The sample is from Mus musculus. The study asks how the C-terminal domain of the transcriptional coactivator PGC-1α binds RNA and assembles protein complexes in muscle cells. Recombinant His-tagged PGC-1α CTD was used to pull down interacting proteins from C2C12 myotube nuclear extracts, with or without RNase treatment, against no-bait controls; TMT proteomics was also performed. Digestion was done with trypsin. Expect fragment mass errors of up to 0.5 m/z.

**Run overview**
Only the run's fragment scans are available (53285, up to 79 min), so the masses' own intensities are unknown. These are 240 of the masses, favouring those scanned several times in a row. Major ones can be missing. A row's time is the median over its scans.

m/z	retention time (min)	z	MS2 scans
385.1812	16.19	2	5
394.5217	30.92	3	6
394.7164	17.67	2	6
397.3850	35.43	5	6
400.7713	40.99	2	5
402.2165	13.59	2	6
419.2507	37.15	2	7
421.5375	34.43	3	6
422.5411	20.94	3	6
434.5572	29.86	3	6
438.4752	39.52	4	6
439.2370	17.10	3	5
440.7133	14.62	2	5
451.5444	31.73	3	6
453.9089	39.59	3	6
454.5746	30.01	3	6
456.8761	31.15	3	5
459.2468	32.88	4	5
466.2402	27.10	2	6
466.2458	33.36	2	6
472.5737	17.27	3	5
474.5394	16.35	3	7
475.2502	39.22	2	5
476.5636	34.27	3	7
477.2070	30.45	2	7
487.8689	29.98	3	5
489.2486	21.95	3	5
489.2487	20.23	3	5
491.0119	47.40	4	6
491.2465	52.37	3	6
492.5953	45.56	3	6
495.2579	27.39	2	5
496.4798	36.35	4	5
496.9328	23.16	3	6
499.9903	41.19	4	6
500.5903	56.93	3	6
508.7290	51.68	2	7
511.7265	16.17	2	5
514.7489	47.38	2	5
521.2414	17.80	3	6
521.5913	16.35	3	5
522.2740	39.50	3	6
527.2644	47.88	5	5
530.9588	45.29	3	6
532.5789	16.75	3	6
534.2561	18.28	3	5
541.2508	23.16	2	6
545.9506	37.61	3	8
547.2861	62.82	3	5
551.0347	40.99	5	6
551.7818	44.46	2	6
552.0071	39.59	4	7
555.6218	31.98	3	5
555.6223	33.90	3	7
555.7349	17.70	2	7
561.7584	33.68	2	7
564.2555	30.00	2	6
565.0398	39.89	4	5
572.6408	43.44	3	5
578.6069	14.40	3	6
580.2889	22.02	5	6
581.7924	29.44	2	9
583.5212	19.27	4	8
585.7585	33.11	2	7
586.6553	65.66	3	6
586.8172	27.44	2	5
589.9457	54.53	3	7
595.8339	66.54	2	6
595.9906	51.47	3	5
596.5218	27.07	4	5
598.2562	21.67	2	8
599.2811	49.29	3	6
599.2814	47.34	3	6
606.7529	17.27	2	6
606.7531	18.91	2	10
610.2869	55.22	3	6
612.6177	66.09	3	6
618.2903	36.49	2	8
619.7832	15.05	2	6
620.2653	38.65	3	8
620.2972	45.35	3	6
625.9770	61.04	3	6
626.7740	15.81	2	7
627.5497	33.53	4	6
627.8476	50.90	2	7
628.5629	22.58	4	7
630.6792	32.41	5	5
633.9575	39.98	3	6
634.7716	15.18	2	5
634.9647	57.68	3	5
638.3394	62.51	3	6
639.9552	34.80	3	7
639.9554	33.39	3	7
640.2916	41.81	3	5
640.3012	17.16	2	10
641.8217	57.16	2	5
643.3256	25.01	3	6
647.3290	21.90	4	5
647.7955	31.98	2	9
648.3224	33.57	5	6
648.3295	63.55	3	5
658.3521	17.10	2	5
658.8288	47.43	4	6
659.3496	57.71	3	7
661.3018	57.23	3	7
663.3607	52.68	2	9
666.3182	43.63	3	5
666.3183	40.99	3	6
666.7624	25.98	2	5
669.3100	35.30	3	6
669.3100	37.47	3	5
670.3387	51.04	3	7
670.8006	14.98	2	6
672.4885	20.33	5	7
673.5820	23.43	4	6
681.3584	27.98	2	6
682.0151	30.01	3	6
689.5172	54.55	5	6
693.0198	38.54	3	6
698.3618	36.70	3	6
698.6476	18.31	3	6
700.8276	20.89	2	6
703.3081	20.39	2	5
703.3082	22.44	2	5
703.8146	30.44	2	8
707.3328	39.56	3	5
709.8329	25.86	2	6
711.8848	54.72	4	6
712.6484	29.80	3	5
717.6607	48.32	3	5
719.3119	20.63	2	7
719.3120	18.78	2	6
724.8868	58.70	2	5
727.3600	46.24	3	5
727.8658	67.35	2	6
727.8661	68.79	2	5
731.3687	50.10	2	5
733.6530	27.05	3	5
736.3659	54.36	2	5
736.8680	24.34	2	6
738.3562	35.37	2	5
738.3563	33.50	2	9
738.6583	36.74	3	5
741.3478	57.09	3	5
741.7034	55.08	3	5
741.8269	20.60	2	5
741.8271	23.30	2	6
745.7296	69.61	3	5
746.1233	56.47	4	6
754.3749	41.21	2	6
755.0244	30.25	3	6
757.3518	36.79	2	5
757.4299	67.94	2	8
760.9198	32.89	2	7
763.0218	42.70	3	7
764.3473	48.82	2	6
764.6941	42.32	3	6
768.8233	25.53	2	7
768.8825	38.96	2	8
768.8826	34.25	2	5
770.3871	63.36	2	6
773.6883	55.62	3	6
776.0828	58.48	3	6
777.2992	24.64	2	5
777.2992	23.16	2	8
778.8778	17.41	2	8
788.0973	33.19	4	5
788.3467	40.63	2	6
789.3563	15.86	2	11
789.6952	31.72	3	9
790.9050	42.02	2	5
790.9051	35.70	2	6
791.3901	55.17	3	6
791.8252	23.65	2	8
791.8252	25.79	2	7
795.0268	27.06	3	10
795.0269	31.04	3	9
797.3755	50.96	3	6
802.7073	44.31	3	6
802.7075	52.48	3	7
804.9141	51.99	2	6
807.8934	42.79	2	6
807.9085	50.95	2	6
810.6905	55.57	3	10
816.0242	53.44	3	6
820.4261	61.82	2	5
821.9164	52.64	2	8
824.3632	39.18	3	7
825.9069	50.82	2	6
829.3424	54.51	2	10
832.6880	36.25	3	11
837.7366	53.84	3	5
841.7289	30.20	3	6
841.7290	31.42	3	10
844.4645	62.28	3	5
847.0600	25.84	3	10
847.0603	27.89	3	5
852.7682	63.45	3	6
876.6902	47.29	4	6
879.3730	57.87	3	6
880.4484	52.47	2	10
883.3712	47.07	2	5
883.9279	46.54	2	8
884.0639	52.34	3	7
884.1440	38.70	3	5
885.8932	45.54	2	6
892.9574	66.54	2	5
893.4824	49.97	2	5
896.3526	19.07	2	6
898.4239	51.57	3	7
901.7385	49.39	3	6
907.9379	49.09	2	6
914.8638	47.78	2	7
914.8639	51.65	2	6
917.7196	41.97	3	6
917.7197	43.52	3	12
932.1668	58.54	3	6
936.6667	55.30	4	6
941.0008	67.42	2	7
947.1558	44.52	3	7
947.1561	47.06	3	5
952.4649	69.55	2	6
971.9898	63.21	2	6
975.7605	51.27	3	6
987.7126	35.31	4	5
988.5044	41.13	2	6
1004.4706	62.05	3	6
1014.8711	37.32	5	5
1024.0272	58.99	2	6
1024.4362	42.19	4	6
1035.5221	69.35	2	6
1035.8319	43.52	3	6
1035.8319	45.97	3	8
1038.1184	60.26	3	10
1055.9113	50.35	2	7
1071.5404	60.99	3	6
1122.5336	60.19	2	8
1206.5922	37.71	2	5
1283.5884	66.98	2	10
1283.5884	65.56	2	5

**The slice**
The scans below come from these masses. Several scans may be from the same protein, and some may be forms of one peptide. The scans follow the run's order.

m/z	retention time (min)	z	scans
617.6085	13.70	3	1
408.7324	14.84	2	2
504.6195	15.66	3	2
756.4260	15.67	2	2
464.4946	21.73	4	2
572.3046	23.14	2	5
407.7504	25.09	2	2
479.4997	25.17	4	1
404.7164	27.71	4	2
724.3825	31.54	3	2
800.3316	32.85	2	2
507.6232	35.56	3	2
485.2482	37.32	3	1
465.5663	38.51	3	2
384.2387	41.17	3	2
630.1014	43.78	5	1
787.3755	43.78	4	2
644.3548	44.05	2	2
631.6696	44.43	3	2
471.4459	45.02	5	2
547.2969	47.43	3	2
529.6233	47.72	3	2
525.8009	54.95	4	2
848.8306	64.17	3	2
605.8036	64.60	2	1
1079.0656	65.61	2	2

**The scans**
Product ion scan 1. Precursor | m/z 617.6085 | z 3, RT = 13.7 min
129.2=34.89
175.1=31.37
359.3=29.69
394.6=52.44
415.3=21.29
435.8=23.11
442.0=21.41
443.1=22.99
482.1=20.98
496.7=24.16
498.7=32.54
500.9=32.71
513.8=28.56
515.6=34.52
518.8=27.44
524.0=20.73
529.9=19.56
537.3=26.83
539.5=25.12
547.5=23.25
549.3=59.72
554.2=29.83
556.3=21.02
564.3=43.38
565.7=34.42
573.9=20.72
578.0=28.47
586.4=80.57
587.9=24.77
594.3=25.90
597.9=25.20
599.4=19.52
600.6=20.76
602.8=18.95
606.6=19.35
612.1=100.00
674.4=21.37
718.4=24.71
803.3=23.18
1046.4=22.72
Proposed peptides: {"RSDGEEEQDQKSESAR": "99%"}
Fragment matches: 175.1: y1; 549.3: y5; 718.4: y12²⁺; 498.7: y13³⁺; 565.7: y15³⁺; 359.3: b3; 674.4: b6; 1046.4: b9; 524.0: b9²⁺; 587.9: b10²⁺; 129.2: a1; 803.3: b7 or b14²⁺; 612.1: p-H2O³⁺

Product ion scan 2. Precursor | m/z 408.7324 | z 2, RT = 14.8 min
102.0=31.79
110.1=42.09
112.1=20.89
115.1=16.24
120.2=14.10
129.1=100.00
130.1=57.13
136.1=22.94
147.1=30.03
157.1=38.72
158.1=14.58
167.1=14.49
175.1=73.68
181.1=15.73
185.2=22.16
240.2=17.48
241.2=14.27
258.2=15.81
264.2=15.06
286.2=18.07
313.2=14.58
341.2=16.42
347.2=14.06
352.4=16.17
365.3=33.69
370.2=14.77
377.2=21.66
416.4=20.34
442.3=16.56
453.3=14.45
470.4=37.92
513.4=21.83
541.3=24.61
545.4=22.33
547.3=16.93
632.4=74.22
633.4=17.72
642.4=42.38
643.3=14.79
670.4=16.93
Proposed peptides: {"SPSEIKR": "90%"}
Fragment matches: 175.1: y1; 416.4: y3; 545.4: y4; 632.4: y5; 365.3: y6²⁺; 185.2: b2; 642.4: b6; 167.1: b2-H2O; 157.1: a2 or y1-H2O; 633.4: y5 iso1; 643.3: b6 iso1

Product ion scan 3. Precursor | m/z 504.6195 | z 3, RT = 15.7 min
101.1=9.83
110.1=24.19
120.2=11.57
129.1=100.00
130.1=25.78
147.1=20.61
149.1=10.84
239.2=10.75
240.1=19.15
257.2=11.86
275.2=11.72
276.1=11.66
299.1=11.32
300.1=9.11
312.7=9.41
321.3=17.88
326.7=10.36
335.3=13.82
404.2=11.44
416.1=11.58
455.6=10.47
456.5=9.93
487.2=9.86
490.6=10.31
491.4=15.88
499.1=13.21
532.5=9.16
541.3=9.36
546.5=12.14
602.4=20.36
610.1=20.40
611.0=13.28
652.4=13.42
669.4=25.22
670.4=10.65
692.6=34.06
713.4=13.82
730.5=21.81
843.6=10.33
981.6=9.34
Proposed peptides: {"KFQQHIQAQQKK": "99%"}
Fragment matches: 147.1: y1; 275.2: y2; 602.4: y5; 730.5: y6; 843.6: y7; 692.6: y11²⁺; 404.2: b3; 669.4: b5; 335.3: b5²⁺; 981.6: b8; 491.4: b8²⁺; 129.1: y1-H2O; 713.4: y6-NH3; 652.4: b5-NH3; 101.1: a1; 546.5: b9-H2O²⁺ or y9-NH3²⁺; 110.1: Imm-H; 120.2: Imm-F; 670.4: b5 iso1

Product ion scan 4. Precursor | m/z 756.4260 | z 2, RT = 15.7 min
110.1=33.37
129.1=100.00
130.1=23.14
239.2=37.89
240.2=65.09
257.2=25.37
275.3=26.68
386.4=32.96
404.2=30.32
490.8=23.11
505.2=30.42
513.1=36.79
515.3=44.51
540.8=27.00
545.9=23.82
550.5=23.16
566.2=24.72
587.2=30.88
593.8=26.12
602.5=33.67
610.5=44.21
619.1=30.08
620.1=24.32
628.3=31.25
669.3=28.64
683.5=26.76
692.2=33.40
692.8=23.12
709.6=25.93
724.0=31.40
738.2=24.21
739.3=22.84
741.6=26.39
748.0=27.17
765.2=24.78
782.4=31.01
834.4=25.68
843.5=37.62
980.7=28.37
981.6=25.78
Same neutral mass as scan 3, at another charge and at about the same time. Recurring here: that scan's b3, b5, y2, y5, y7 and y11²⁺.
Proposed peptides: {"KFQQHIQAQQKK": "90%", "KQFQHIQAQQKK": "10%"}
Fragment matches under the best match: 275.3: y2; 602.5: y5; 843.5: y7; 980.7: y8; 490.8: y8²⁺; 619.1: y10²⁺; 692.8: y11²⁺; 404.2: b3; 669.3: b5; 782.4: b6; 129.1: y1-H2O; 257.2: y2-H2O; 515.3: b4-NH3; 110.1: Imm-H

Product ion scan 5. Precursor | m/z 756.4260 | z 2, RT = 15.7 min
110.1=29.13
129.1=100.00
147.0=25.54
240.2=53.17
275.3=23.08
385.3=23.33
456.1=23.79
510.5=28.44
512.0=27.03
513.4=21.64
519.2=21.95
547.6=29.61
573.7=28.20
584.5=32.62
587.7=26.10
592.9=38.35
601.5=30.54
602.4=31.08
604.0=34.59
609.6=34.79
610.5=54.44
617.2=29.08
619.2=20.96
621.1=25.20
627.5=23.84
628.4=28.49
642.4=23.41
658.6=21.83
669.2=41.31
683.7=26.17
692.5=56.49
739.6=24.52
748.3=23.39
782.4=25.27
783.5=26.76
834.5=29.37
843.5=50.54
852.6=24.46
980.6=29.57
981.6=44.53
Same precursor as scan 4 and at about the same time. Recurring here: that scan's b5, b6, y2, y5, y7, y8 and y11²⁺.
Proposed peptides: {"KFQQHIQAQQKK": "99%"}
Fragment matches: 147.0: y1; 275.3: y2; 602.4: y5; 843.5: y7; 980.6: y8; 692.5: y11²⁺; 669.2: b5; 782.4: b6; 981.6: b8; 129.1: y1-H2O; 385.3: y3-H2O; 513.4: y4-H2O; 110.1: Imm-H

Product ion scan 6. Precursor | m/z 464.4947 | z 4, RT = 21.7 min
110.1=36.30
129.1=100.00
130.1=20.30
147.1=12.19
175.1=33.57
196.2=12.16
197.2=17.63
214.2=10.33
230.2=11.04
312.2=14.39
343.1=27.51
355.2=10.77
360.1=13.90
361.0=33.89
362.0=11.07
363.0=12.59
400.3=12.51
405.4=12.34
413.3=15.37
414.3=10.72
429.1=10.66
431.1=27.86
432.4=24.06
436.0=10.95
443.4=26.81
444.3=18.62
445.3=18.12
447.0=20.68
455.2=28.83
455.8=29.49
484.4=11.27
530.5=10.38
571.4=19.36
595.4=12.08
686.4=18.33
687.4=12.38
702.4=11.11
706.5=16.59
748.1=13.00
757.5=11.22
Proposed peptides: {"TKLTFRPHSTDSATHR": "99%"}
Fragment matches: 175.1: y1; 312.2: y2; 413.3: y3; 484.4: y4; 571.4: y5; 686.4: y6; 706.5: y12²⁺; 230.2: b2; 110.1: Imm-H

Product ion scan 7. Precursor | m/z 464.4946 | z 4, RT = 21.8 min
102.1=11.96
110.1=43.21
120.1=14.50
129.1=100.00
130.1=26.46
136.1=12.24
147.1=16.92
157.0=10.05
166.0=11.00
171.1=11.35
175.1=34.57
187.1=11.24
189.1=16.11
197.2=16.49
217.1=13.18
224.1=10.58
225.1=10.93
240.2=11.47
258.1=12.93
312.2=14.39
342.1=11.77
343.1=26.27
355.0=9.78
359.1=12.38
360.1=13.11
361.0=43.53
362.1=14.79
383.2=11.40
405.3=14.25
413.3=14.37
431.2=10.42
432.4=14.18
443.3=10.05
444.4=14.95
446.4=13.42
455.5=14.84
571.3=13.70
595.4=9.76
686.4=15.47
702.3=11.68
The same precursor as scan 6 and at about the same time. The peaks in common include that scan's y1, y2, y3, y5 and y6.
Proposed peptides: {"TKLTFRPHSTDSATHR": "90%"}
Fragment matches: 175.1: y1; 312.2: y2; 413.3: y3; 571.3: y5; 686.4: y6; 343.1: b3; 444.4: b4; 110.1: Imm-H; 120.1: Imm-F

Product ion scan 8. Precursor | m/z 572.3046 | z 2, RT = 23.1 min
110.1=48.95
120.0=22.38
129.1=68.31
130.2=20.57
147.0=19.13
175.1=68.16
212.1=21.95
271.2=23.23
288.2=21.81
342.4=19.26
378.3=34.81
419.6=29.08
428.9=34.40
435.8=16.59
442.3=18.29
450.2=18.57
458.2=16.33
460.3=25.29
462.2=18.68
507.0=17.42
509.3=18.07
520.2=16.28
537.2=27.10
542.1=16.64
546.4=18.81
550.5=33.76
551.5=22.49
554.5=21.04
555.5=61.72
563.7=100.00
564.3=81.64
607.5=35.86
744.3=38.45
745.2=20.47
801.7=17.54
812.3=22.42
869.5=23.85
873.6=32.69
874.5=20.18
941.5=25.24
Proposed peptides: {"NREHFATIR": "99%"}
Fragment matches: 175.1: y1; 288.2: y2; 460.3: y4; 607.5: y5; 744.3: y6; 873.6: y7; 271.2: b2; 537.2: b4; 378.3: b6²⁺; 428.9: b7²⁺; 442.3: y4-H2O; 520.2: b4-NH3; 941.5: a8; 563.7: p-H2O²⁺; 110.1: Imm-H; 120.0: Imm-F; 745.2: y6 iso1; 874.5: y7 iso1

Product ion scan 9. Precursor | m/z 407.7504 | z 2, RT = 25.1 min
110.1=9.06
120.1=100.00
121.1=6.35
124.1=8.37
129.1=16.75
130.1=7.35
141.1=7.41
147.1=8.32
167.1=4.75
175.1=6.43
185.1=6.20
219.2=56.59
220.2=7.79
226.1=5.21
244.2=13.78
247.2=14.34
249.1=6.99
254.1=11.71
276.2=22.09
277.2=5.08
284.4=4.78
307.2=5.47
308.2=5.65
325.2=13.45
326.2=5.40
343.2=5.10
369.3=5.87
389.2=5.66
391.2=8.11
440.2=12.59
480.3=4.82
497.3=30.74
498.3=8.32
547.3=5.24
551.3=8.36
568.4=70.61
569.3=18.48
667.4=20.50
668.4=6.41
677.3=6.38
Proposed peptides: {"FVKAPPR": "99%"}
Fragment matches: 175.1: y1; 369.3: y3; 440.2: y4; 568.4: y5; 667.4: y6; 247.2: b2; 254.1: y2-H2O; 551.3: y5-NH3; 219.2: a2; 569.3: y5 iso1; 668.4: y6 iso1

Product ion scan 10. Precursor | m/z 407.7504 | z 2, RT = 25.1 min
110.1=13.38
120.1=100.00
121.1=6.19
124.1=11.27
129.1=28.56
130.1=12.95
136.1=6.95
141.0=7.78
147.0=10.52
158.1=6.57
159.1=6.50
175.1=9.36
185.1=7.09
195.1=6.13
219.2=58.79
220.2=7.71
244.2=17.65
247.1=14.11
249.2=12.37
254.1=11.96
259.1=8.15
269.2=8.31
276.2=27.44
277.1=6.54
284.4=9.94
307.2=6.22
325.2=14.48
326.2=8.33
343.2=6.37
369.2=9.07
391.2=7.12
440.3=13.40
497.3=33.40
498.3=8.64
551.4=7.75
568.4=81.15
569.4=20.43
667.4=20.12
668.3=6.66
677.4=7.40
The same precursor as scan 9 and at about the same time. Recurring here: that scan's b2, y1, y3, y4, y5 and y6.
Proposed peptides: {"FVKAPPR": "98%"}
Fragment matches: 175.1: y1; 369.2: y3; 440.3: y4; 568.4: y5; 667.4: y6; 247.1: b2; 158.1: y1-NH3; 254.1: y2-H2O; 551.4: y5-NH3; 219.2: a2; 569.4: y5 iso1; 668.3: y6 iso1

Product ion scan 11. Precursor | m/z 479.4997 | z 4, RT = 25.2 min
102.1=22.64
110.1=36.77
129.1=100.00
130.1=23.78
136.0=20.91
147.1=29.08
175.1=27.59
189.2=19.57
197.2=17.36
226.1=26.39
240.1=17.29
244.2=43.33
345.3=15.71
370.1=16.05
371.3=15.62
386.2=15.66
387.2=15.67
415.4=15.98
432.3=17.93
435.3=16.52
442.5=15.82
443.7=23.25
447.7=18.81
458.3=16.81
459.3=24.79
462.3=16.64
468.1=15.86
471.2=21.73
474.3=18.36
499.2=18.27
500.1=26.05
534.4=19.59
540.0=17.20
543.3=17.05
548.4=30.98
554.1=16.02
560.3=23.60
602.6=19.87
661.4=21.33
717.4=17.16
Proposed peptides: {"KEQLKEELNENQSTPK": "99%"}
Fragment matches: 147.1: y1; 244.2: y2; 345.3: y3; 432.3: y4; 560.3: y5; 459.3: y8²⁺; 386.2: b3; 499.2: b4; 500.1: b8²⁺; 129.1: y1-H2O; 226.1: y2-H2O; 543.3: y5-NH3; 240.1: b2-H2O

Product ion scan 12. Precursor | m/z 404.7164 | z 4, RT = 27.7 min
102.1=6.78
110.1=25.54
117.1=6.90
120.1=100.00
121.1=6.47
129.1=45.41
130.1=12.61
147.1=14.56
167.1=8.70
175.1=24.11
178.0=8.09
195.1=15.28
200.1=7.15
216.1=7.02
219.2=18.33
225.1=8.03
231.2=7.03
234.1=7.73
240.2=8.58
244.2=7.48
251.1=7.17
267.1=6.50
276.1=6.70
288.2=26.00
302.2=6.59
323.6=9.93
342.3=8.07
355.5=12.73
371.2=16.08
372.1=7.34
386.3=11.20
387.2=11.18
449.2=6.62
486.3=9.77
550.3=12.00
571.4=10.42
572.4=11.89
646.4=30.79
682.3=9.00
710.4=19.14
Proposed peptides: none found

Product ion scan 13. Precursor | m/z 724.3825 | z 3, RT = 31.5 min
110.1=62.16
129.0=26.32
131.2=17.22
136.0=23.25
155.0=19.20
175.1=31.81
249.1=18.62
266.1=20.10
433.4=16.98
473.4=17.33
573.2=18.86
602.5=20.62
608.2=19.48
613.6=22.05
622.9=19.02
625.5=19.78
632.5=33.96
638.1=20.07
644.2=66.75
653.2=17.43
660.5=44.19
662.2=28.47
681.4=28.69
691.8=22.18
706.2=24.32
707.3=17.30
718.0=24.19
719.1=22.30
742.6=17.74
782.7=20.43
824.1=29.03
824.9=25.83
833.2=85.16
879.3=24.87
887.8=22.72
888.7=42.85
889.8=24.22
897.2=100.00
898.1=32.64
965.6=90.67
Proposed peptides: {"LQHQTELTNQLEYNKRR": "99%"}
Fragment matches: 175.1: y1; 573.2: y4; 433.4: y6²⁺; 718.0: y11²⁺; 782.7: y12²⁺; 833.2: y13²⁺; 897.2: y14²⁺; 965.6: y15²⁺; 644.2: y15³⁺; 608.2: b5; 824.1: y13-H2O²⁺; 110.1: Imm-H; 136.0: Imm-Y

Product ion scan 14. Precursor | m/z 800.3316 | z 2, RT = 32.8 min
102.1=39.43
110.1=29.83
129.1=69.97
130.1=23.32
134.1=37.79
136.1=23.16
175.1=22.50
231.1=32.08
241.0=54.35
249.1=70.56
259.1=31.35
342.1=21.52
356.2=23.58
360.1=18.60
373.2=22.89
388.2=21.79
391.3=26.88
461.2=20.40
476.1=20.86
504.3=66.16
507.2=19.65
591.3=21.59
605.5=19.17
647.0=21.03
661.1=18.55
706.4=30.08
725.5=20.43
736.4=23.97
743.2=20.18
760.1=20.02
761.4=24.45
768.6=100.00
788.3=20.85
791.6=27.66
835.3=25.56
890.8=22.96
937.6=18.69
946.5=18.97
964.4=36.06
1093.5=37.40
Proposed peptides: {"KYVISDEEEEEDD": "99%"}
Fragment matches: 134.1: y1; 249.1: y2; 507.2: y4; 391.3: b3; 504.3: b4; 591.3: b5; 706.4: b6; 964.4: b8; 1093.5: b9; 231.1: y2-H2O; 360.1: y3-H2O; 373.2: b3-H2O; 946.5: b8-H2O; 791.6: p-H2O²⁺; 136.1: Imm-Y

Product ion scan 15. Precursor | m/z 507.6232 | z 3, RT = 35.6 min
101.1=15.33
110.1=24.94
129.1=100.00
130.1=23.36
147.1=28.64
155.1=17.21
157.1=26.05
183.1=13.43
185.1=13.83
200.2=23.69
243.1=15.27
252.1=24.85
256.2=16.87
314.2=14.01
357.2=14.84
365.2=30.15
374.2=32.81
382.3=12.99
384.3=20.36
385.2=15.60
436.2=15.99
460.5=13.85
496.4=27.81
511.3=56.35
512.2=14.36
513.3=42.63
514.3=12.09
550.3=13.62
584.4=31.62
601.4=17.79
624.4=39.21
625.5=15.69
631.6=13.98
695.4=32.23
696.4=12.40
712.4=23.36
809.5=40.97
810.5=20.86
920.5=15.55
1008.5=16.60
Proposed peptides: {"KAALEAQNALHNIK": "99%"}
Fragment matches: 147.1: y1; 374.2: y3; 511.3: y4; 256.2: y4²⁺; 624.4: y5; 695.4: y6; 809.5: y7; 1008.5: y9; 200.2: b2; 384.3: b4; 513.3: b5; 584.4: b6; 712.4: b7; 631.6: b12²⁺; 129.1: y1-H2O; 920.5: y8-NH3; 183.1: b2-NH3; 101.1: a1; 243.1: a3 or y2-NH3; 110.1: Imm-H; 512.2: y4 iso1; 514.3: b5 iso1; 625.5: y5 iso1; 696.4: y6 iso1; 810.5: y7 iso1

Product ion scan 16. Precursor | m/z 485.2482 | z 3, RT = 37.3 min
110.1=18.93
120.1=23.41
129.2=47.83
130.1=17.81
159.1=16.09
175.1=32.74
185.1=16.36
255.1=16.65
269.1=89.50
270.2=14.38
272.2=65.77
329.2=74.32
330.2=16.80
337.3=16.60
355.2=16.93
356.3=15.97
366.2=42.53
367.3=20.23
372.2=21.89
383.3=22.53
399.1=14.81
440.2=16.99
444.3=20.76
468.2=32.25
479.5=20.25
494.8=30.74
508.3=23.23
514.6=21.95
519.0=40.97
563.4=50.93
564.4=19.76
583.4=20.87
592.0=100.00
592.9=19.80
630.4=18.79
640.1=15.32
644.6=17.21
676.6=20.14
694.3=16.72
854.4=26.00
Proposed peptides: {"RDPGRELWDGPR": "99%"}
Fragment matches: 175.1: y1; 329.2: y3; 444.3: y4; 630.4: y5; 372.2: y6²⁺; 185.1: b3²⁺; 563.4: b9²⁺; 854.4: y7-H2O; 129.2: a1; 255.1: b2-NH3 or y2-NH3; 272.2: y2 or b2; 592.0: y10²⁺ or b10²⁺; 479.5: p-H2O³⁺; 159.1: Imm-W

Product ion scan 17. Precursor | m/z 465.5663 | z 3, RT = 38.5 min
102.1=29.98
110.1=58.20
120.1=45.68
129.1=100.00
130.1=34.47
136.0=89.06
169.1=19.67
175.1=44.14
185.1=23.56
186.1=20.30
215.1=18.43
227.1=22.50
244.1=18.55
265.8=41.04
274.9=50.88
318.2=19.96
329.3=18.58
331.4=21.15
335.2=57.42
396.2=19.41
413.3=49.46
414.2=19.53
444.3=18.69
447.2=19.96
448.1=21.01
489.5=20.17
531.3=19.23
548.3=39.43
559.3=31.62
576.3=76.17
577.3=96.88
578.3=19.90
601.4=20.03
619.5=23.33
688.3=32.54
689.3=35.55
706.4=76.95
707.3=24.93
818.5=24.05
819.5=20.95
Proposed peptides: {"QRQYLELEC(cam)R": "99%"}
Fragment matches: 175.1: y1; 335.2: y2; 577.3: y4; 706.4: y5; 413.3: b3; 576.3: b4; 689.3: b5; 818.5: b6; 318.2: y2-NH3; 447.2: y3-NH3; 396.2: b3-NH3; 559.3: b4-NH3 or y4-H2O; 136.0: Imm-Y; 414.2: b3 iso1; 578.3: y4 iso1; 707.3: y5 iso1

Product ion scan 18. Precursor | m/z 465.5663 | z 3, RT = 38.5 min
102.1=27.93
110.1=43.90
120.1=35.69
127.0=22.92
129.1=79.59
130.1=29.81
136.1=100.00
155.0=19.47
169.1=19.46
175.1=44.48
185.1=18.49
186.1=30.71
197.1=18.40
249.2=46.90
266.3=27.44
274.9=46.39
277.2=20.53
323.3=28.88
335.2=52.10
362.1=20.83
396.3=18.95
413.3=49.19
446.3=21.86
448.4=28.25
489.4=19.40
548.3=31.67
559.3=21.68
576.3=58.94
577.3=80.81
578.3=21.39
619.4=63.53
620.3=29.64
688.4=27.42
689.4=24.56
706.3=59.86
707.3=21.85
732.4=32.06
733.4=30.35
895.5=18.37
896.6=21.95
The same precursor as scan 17 and at about the same time. Recurring here: that scan's b3, b4, y1, y2, y4 and y5.
Proposed peptides: {"QRQYLELEC(cam)R": "99%"}
Fragment matches: 175.1: y1; 335.2: y2; 577.3: y4; 706.3: y5; 413.3: b3; 576.3: b4; 446.3: y3-H2O; 688.4: y5-H2O; 396.3: b3-NH3; 559.3: b4-NH3 or y4-H2O; 136.1: Imm-Y; 578.3: y4 iso1; 707.3: y5 iso1

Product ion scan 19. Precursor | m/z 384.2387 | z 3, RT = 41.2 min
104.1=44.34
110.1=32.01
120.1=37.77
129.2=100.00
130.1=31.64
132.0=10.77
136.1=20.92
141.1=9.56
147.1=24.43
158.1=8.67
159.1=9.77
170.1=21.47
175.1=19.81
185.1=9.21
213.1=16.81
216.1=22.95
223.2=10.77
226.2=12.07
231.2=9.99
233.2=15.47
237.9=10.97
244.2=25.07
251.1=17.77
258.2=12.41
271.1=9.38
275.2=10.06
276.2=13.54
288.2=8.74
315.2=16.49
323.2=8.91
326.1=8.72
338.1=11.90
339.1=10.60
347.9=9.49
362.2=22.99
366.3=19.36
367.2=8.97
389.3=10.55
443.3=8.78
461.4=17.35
Proposed peptides: {"KLFIGMVSKK": "80%"}
Fragment matches: 147.1: y1; 275.2: y2; 362.2: y3; 461.4: y4; 389.3: b3; 129.2: y1-H2O; 104.1: Imm-M; 120.1: Imm-F

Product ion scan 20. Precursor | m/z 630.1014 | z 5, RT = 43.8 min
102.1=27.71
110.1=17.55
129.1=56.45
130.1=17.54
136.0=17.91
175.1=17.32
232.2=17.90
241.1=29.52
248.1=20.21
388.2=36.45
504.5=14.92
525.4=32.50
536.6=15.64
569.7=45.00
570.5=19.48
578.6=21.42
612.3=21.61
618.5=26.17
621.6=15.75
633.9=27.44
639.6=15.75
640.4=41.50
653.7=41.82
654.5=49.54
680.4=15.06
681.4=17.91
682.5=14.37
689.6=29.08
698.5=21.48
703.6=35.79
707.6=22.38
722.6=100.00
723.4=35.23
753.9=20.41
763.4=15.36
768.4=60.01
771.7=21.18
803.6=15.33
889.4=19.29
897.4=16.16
Proposed peptides: {"KLLFQEAHNGPAVEAQEEEEEQDHGVGR": "99%"}
Fragment matches: 175.1: y1; 232.2: y2; 388.2: y4; 525.4: y5; 640.4: y6; 768.4: y7; 897.4: y8; 771.7: y13²⁺; 689.6: y19³⁺; 569.7: b10²⁺; 618.5: b11²⁺; 653.7: b12²⁺; 703.6: b13²⁺; 803.6: b15²⁺; 110.1: Imm-H

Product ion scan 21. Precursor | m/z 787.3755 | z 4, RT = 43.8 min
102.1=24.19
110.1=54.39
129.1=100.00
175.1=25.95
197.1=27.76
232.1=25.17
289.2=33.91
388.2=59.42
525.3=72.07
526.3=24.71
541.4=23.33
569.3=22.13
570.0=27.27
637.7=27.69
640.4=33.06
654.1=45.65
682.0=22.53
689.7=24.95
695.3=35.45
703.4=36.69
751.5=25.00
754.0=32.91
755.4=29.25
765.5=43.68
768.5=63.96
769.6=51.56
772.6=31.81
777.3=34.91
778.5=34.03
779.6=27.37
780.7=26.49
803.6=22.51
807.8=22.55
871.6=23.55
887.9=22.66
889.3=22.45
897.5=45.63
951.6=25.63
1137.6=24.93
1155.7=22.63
Same neutral mass as scan 20, at another charge and at about the same time. Shared peaks include that scan's y1, y2, y4, y5, y6, y7, y8 and y19³⁺.
Proposed peptides: {"KLLFQEAHNGPAVEAQEEEEEQDHGVGR": "99%"}
Fragment matches: 175.1: y1; 232.1: y2; 388.2: y4; 525.3: y5; 640.4: y6; 768.5: y7; 897.5: y8; 1155.7: y10; 871.6: y15²⁺; 689.7: y19³⁺; 541.4: b9²⁺; 570.0: b10²⁺; 654.1: b12²⁺; 703.4: b13²⁺; 803.6: b15²⁺; 110.1: Imm-H; 526.3: y5 iso1

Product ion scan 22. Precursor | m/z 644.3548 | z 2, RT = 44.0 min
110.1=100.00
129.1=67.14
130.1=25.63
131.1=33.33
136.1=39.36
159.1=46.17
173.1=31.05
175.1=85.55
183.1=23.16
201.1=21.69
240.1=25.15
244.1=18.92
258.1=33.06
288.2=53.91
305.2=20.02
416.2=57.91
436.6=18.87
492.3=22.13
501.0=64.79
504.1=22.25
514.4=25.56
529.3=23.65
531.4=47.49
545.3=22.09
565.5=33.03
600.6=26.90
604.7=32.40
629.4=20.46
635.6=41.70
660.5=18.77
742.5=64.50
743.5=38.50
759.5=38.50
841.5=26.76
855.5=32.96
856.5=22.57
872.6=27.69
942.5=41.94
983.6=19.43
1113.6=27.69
Proposed peptides: {"SAEQIVESIRR": "99%"}
Fragment matches: 175.1: y1; 531.4: y4; 660.5: y5; 759.5: y6; 872.6: y7; 501.0: y8²⁺; 565.5: y9²⁺; 159.1: b2; 288.2: b3; 416.2: b4; 529.3: b5; 1113.6: b10; 514.4: y4-NH3; 983.6: y8-NH3; 131.1: a2; 635.6: p-H2O²⁺

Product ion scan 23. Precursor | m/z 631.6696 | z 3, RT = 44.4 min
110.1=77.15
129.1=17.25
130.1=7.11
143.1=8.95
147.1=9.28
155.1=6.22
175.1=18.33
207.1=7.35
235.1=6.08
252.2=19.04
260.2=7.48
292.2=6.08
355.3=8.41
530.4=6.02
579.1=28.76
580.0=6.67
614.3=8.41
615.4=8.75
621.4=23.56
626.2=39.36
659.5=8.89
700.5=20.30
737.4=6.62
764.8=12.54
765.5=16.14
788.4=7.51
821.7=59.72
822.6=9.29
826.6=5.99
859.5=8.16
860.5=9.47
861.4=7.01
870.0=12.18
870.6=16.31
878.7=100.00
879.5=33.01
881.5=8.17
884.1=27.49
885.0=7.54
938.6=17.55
Proposed peptides: {"HNLEQDLVREELNKR": "99%"}
Fragment matches: 175.1: y1; 530.4: y4; 659.5: y5; 788.4: y6; 579.1: y9²⁺; 700.5: y11²⁺; 764.8: y12²⁺; 821.7: y13²⁺; 878.7: y14²⁺; 252.2: b2; 737.4: b6; 235.1: b2-NH3; 110.1: Imm-H

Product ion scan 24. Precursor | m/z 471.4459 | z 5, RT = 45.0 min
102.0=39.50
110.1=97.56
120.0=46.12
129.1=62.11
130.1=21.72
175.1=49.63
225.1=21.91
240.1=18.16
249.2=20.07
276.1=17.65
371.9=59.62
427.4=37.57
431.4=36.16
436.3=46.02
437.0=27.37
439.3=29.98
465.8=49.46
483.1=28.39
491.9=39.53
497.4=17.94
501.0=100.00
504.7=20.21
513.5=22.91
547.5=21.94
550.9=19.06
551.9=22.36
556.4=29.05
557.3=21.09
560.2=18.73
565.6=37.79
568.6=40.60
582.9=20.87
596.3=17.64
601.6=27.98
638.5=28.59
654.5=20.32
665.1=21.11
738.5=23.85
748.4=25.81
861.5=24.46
Proposed peptides: {"QKENIQHFQAEEEANLLRR": "99%"}
Fragment matches: 175.1: y1; 436.3: y7²⁺; 501.0: y8²⁺; 565.6: y9²⁺; 665.1: y11²⁺; 738.5: y12²⁺; 129.1: b2²⁺; 513.5: b8²⁺; 654.5: y5-NH3; 240.1: b2-NH3; 483.1: b4-NH3; 596.3: b5-NH3; 861.5: b7-NH3; 110.1: Imm-H; 120.0: Imm-F

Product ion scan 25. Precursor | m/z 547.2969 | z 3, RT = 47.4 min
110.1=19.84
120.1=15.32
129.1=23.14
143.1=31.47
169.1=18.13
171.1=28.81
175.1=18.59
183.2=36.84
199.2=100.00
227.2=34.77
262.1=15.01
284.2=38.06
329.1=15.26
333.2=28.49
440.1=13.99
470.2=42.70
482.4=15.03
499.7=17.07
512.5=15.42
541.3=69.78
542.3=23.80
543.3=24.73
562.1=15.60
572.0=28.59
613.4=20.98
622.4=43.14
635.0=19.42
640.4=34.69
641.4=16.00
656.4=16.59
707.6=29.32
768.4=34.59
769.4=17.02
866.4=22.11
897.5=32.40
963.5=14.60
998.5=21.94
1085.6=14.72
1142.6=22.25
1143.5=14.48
Proposed peptides: {"LLGLTGSTEQVAHASR": "99%"}
Fragment matches: 175.1: y1; 262.1: y2; 333.2: y3; 470.2: y4; 541.3: y5; 640.4: y6; 768.4: y7; 897.5: y8; 998.5: y9; 499.7: y9²⁺; 1085.6: y10; 543.3: y10²⁺; 1142.6: y11; 572.0: y11²⁺; 622.4: y12²⁺; 707.6: y14²⁺; 227.2: b2; 284.2: b3; 613.4: y12-H2O²⁺; 199.2: a2; 110.1: Imm-H; 542.3: y5 iso1; 641.4: y6 iso1; 769.4: y7 iso1; 1143.5: y11 iso1

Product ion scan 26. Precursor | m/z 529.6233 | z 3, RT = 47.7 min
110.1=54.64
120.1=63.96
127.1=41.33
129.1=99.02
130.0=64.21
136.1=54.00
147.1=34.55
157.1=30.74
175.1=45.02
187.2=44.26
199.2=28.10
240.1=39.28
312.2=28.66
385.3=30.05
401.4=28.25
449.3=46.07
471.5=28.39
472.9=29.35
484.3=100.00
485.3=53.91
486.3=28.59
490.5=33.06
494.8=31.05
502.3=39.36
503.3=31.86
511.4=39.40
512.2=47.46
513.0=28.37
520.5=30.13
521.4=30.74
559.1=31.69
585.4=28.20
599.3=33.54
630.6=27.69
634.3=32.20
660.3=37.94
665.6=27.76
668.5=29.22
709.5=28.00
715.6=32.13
Proposed peptides: unidentified

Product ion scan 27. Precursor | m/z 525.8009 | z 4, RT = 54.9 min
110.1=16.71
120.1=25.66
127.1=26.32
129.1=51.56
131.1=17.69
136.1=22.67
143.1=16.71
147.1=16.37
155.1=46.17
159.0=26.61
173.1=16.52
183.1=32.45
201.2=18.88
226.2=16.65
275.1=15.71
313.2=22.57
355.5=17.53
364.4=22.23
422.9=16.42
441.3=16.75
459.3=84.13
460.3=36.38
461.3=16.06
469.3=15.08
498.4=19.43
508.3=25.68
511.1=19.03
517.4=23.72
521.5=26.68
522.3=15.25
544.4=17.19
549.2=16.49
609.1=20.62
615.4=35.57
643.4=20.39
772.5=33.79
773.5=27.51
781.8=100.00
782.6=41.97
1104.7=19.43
Proposed peptides: {"TGLGPLPGTHGVLQAEIPSKK": "90%"}
Fragment matches: 147.1: y1; 275.1: y2; 459.3: y4; 772.5: y7; 781.8: y15²⁺; 159.0: b2; 544.4: b12²⁺; 129.1: y1-H2O; 441.3: y4-H2O; 131.1: a2; 110.1: Imm-H

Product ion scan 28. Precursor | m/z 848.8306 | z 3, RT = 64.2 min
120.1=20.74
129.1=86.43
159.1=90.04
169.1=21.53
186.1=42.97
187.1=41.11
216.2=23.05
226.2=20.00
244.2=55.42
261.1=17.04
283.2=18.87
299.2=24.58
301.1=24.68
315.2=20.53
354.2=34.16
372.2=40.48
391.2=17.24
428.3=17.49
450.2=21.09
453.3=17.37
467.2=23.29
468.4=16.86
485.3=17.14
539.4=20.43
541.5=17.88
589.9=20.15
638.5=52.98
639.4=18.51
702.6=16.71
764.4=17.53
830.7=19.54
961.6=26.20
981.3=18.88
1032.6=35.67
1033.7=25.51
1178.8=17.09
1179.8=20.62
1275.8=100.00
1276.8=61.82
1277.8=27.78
Proposed peptides: {"SVGQLVVSAAAASKPPPVASVSILAPK": "90%"}
Fragment matches: 315.2: y3; 428.3: y4; 1178.8: y12; 589.9: y12²⁺; 1275.8: y13; 638.5: y13²⁺; 702.6: y14²⁺; 981.3: y21²⁺; 1179.8: y25²⁺; 372.2: b4; 485.3: b5; 830.7: b18²⁺; 129.1: y1-H2O; 169.1: b2-H2O; 354.2: b4-H2O; 467.2: b5-H2O; 159.1: a2; 216.2: a3; 226.2: b3-H2O or y2-H2O; 244.2: y2 or b3; 541.5: y5 or y11²⁺; 1276.8: y13 iso1

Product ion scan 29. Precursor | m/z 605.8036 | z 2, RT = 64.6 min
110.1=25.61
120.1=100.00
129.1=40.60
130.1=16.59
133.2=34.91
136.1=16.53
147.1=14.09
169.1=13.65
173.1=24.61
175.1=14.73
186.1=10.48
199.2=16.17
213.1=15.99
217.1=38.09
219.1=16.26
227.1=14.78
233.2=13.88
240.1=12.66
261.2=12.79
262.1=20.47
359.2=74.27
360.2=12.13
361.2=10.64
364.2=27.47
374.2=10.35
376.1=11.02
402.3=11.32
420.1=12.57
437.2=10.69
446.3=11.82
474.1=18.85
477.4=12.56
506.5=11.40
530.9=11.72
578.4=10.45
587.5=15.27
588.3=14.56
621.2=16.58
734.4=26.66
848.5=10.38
Proposed peptides: {"TDFLIFDPDK": "99%"}
Fragment matches: 147.1: y1; 262.1: y2; 359.2: y3; 474.1: y4; 621.2: y5; 734.4: y6; 217.1: b2; 364.2: b3; 477.4: b4; 129.1: y1-H2O; 199.2: b2-H2O; 120.1: Imm-F; 360.2: y3 iso1

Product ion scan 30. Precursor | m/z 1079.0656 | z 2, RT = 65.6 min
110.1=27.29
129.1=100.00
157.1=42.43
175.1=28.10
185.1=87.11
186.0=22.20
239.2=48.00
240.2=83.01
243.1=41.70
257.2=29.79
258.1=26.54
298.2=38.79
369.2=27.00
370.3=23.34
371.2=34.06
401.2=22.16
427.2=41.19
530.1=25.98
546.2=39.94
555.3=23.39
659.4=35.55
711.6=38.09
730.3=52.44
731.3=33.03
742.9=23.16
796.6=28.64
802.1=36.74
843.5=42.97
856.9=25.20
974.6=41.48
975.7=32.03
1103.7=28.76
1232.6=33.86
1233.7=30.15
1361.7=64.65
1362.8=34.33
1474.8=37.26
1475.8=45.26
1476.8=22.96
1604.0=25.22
Proposed peptides: {"ALLEQKIEEEMLALQNER": "99%"}
Fragment matches: 175.1: y1; 546.2: y4; 659.4: y5; 730.3: y6; 843.5: y7; 974.6: y8; 1103.7: y9; 1232.6: y10; 1361.7: y11; 1474.8: y12; 802.1: y13²⁺; 185.1: b2; 298.2: b3; 427.2: b4; 555.3: b5; 796.6: b7; 401.2: y3-NH3; 856.9: y14-H2O²⁺; 157.1: a2; 975.7: y8 iso1; 1233.7: y10 iso1; 1362.8: y11 iso1

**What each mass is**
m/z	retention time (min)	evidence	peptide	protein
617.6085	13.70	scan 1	RSDGEEEQDQKSESAR	Leo1
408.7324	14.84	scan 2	SPSEIKR	Xpnpep3
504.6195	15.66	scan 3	KFQQHIQAQQKK	Taok1
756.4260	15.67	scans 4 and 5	KFQQHIQAQQKK	Taok1
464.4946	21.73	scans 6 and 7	TKLTFRPHSTDSATHR	Leo1
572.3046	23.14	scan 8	NREHFATIR	Taok1
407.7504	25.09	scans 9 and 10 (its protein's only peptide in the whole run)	FVKAPPR	Tusc3 (rests on one peptide)
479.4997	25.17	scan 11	KEQLKEELNENQSTPK	Taok1
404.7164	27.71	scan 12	unknown	-
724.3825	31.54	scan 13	LQHQTELTNQLEYNKRR	Taok1
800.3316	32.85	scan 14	KYVISDEEEEEDD	Leo1
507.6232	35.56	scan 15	KAALEAQNALHNIK	Celf2
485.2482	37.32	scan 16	RDPGRELWDGPR	Xpnpep3
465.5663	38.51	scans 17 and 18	QRQYLELEC(cam)R	Taok1
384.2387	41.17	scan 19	KLFIGMVSKK (uncertain)	Celf2, if the peptide is right
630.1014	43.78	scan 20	KLLFQEAHNGPAVEAQEEEEEQDHGVGR	Taok1
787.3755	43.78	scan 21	KLLFQEAHNGPAVEAQEEEEEQDHGVGR	Taok1
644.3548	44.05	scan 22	SAEQIVESIRR	Sco2
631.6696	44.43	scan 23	HNLEQDLVREELNKR	Taok1
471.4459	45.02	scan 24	QKENIQHFQAEEEANLLRR	Taok1
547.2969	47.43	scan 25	LLGLTGSTEQVAHASR	Sco2
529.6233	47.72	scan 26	unknown	-
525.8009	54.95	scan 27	TGLGPLPGTHGVLQAEIPSKK	Inpp5j
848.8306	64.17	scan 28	SVGQLVVSAAAASKPPPVASVSILAPK	Inpp5j
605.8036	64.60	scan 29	TDFLIFDPDK	Hpse
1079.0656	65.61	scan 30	ALLEQKIEEEMLALQNER	Taok1

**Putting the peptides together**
- Scans 1, 6, 7 and 14: 3 peptides of RNA polymerase-associated protein LEO1 (Leo1, Q5XJE5). These scans cover residues 261-276, 488-503 and 655-667 of its 667 residues.
- Scans 2 and 16: 2 peptides of Xaa-Pro aminopeptidase 3 (Xpnpep3, B7ZMP1). These scans cover residues 156-167 and 248-254 of its 506 residues.
- Scans 3, 4, 5, 8, 11, 13, 17, 18, 20, 21, 23, 24 and 30: 9 peptides of Serine/threonine-protein kinase TAO1 (Taok1, Q5F2E8). These scans cover residues 314-341, 434-442, 535-546, 563-578, 588-616, 627-641, 680-696 and 843-860 of its 1001 residues.
- Scans 22 and 25: 2 peptides of Protein SCO2 homolog, mitochondrial (Sco2, Q8VCL2). These scans cover residues 177-192 and 235-245 of its 255 residues.
- Scans 27 and 28: 2 peptides of Phosphatidylinositol 4,5-bisphosphate 5-phosphatase A (Inpp5j, P59644). These scans cover residues 16-36 and 110-136 of its 1003 residues.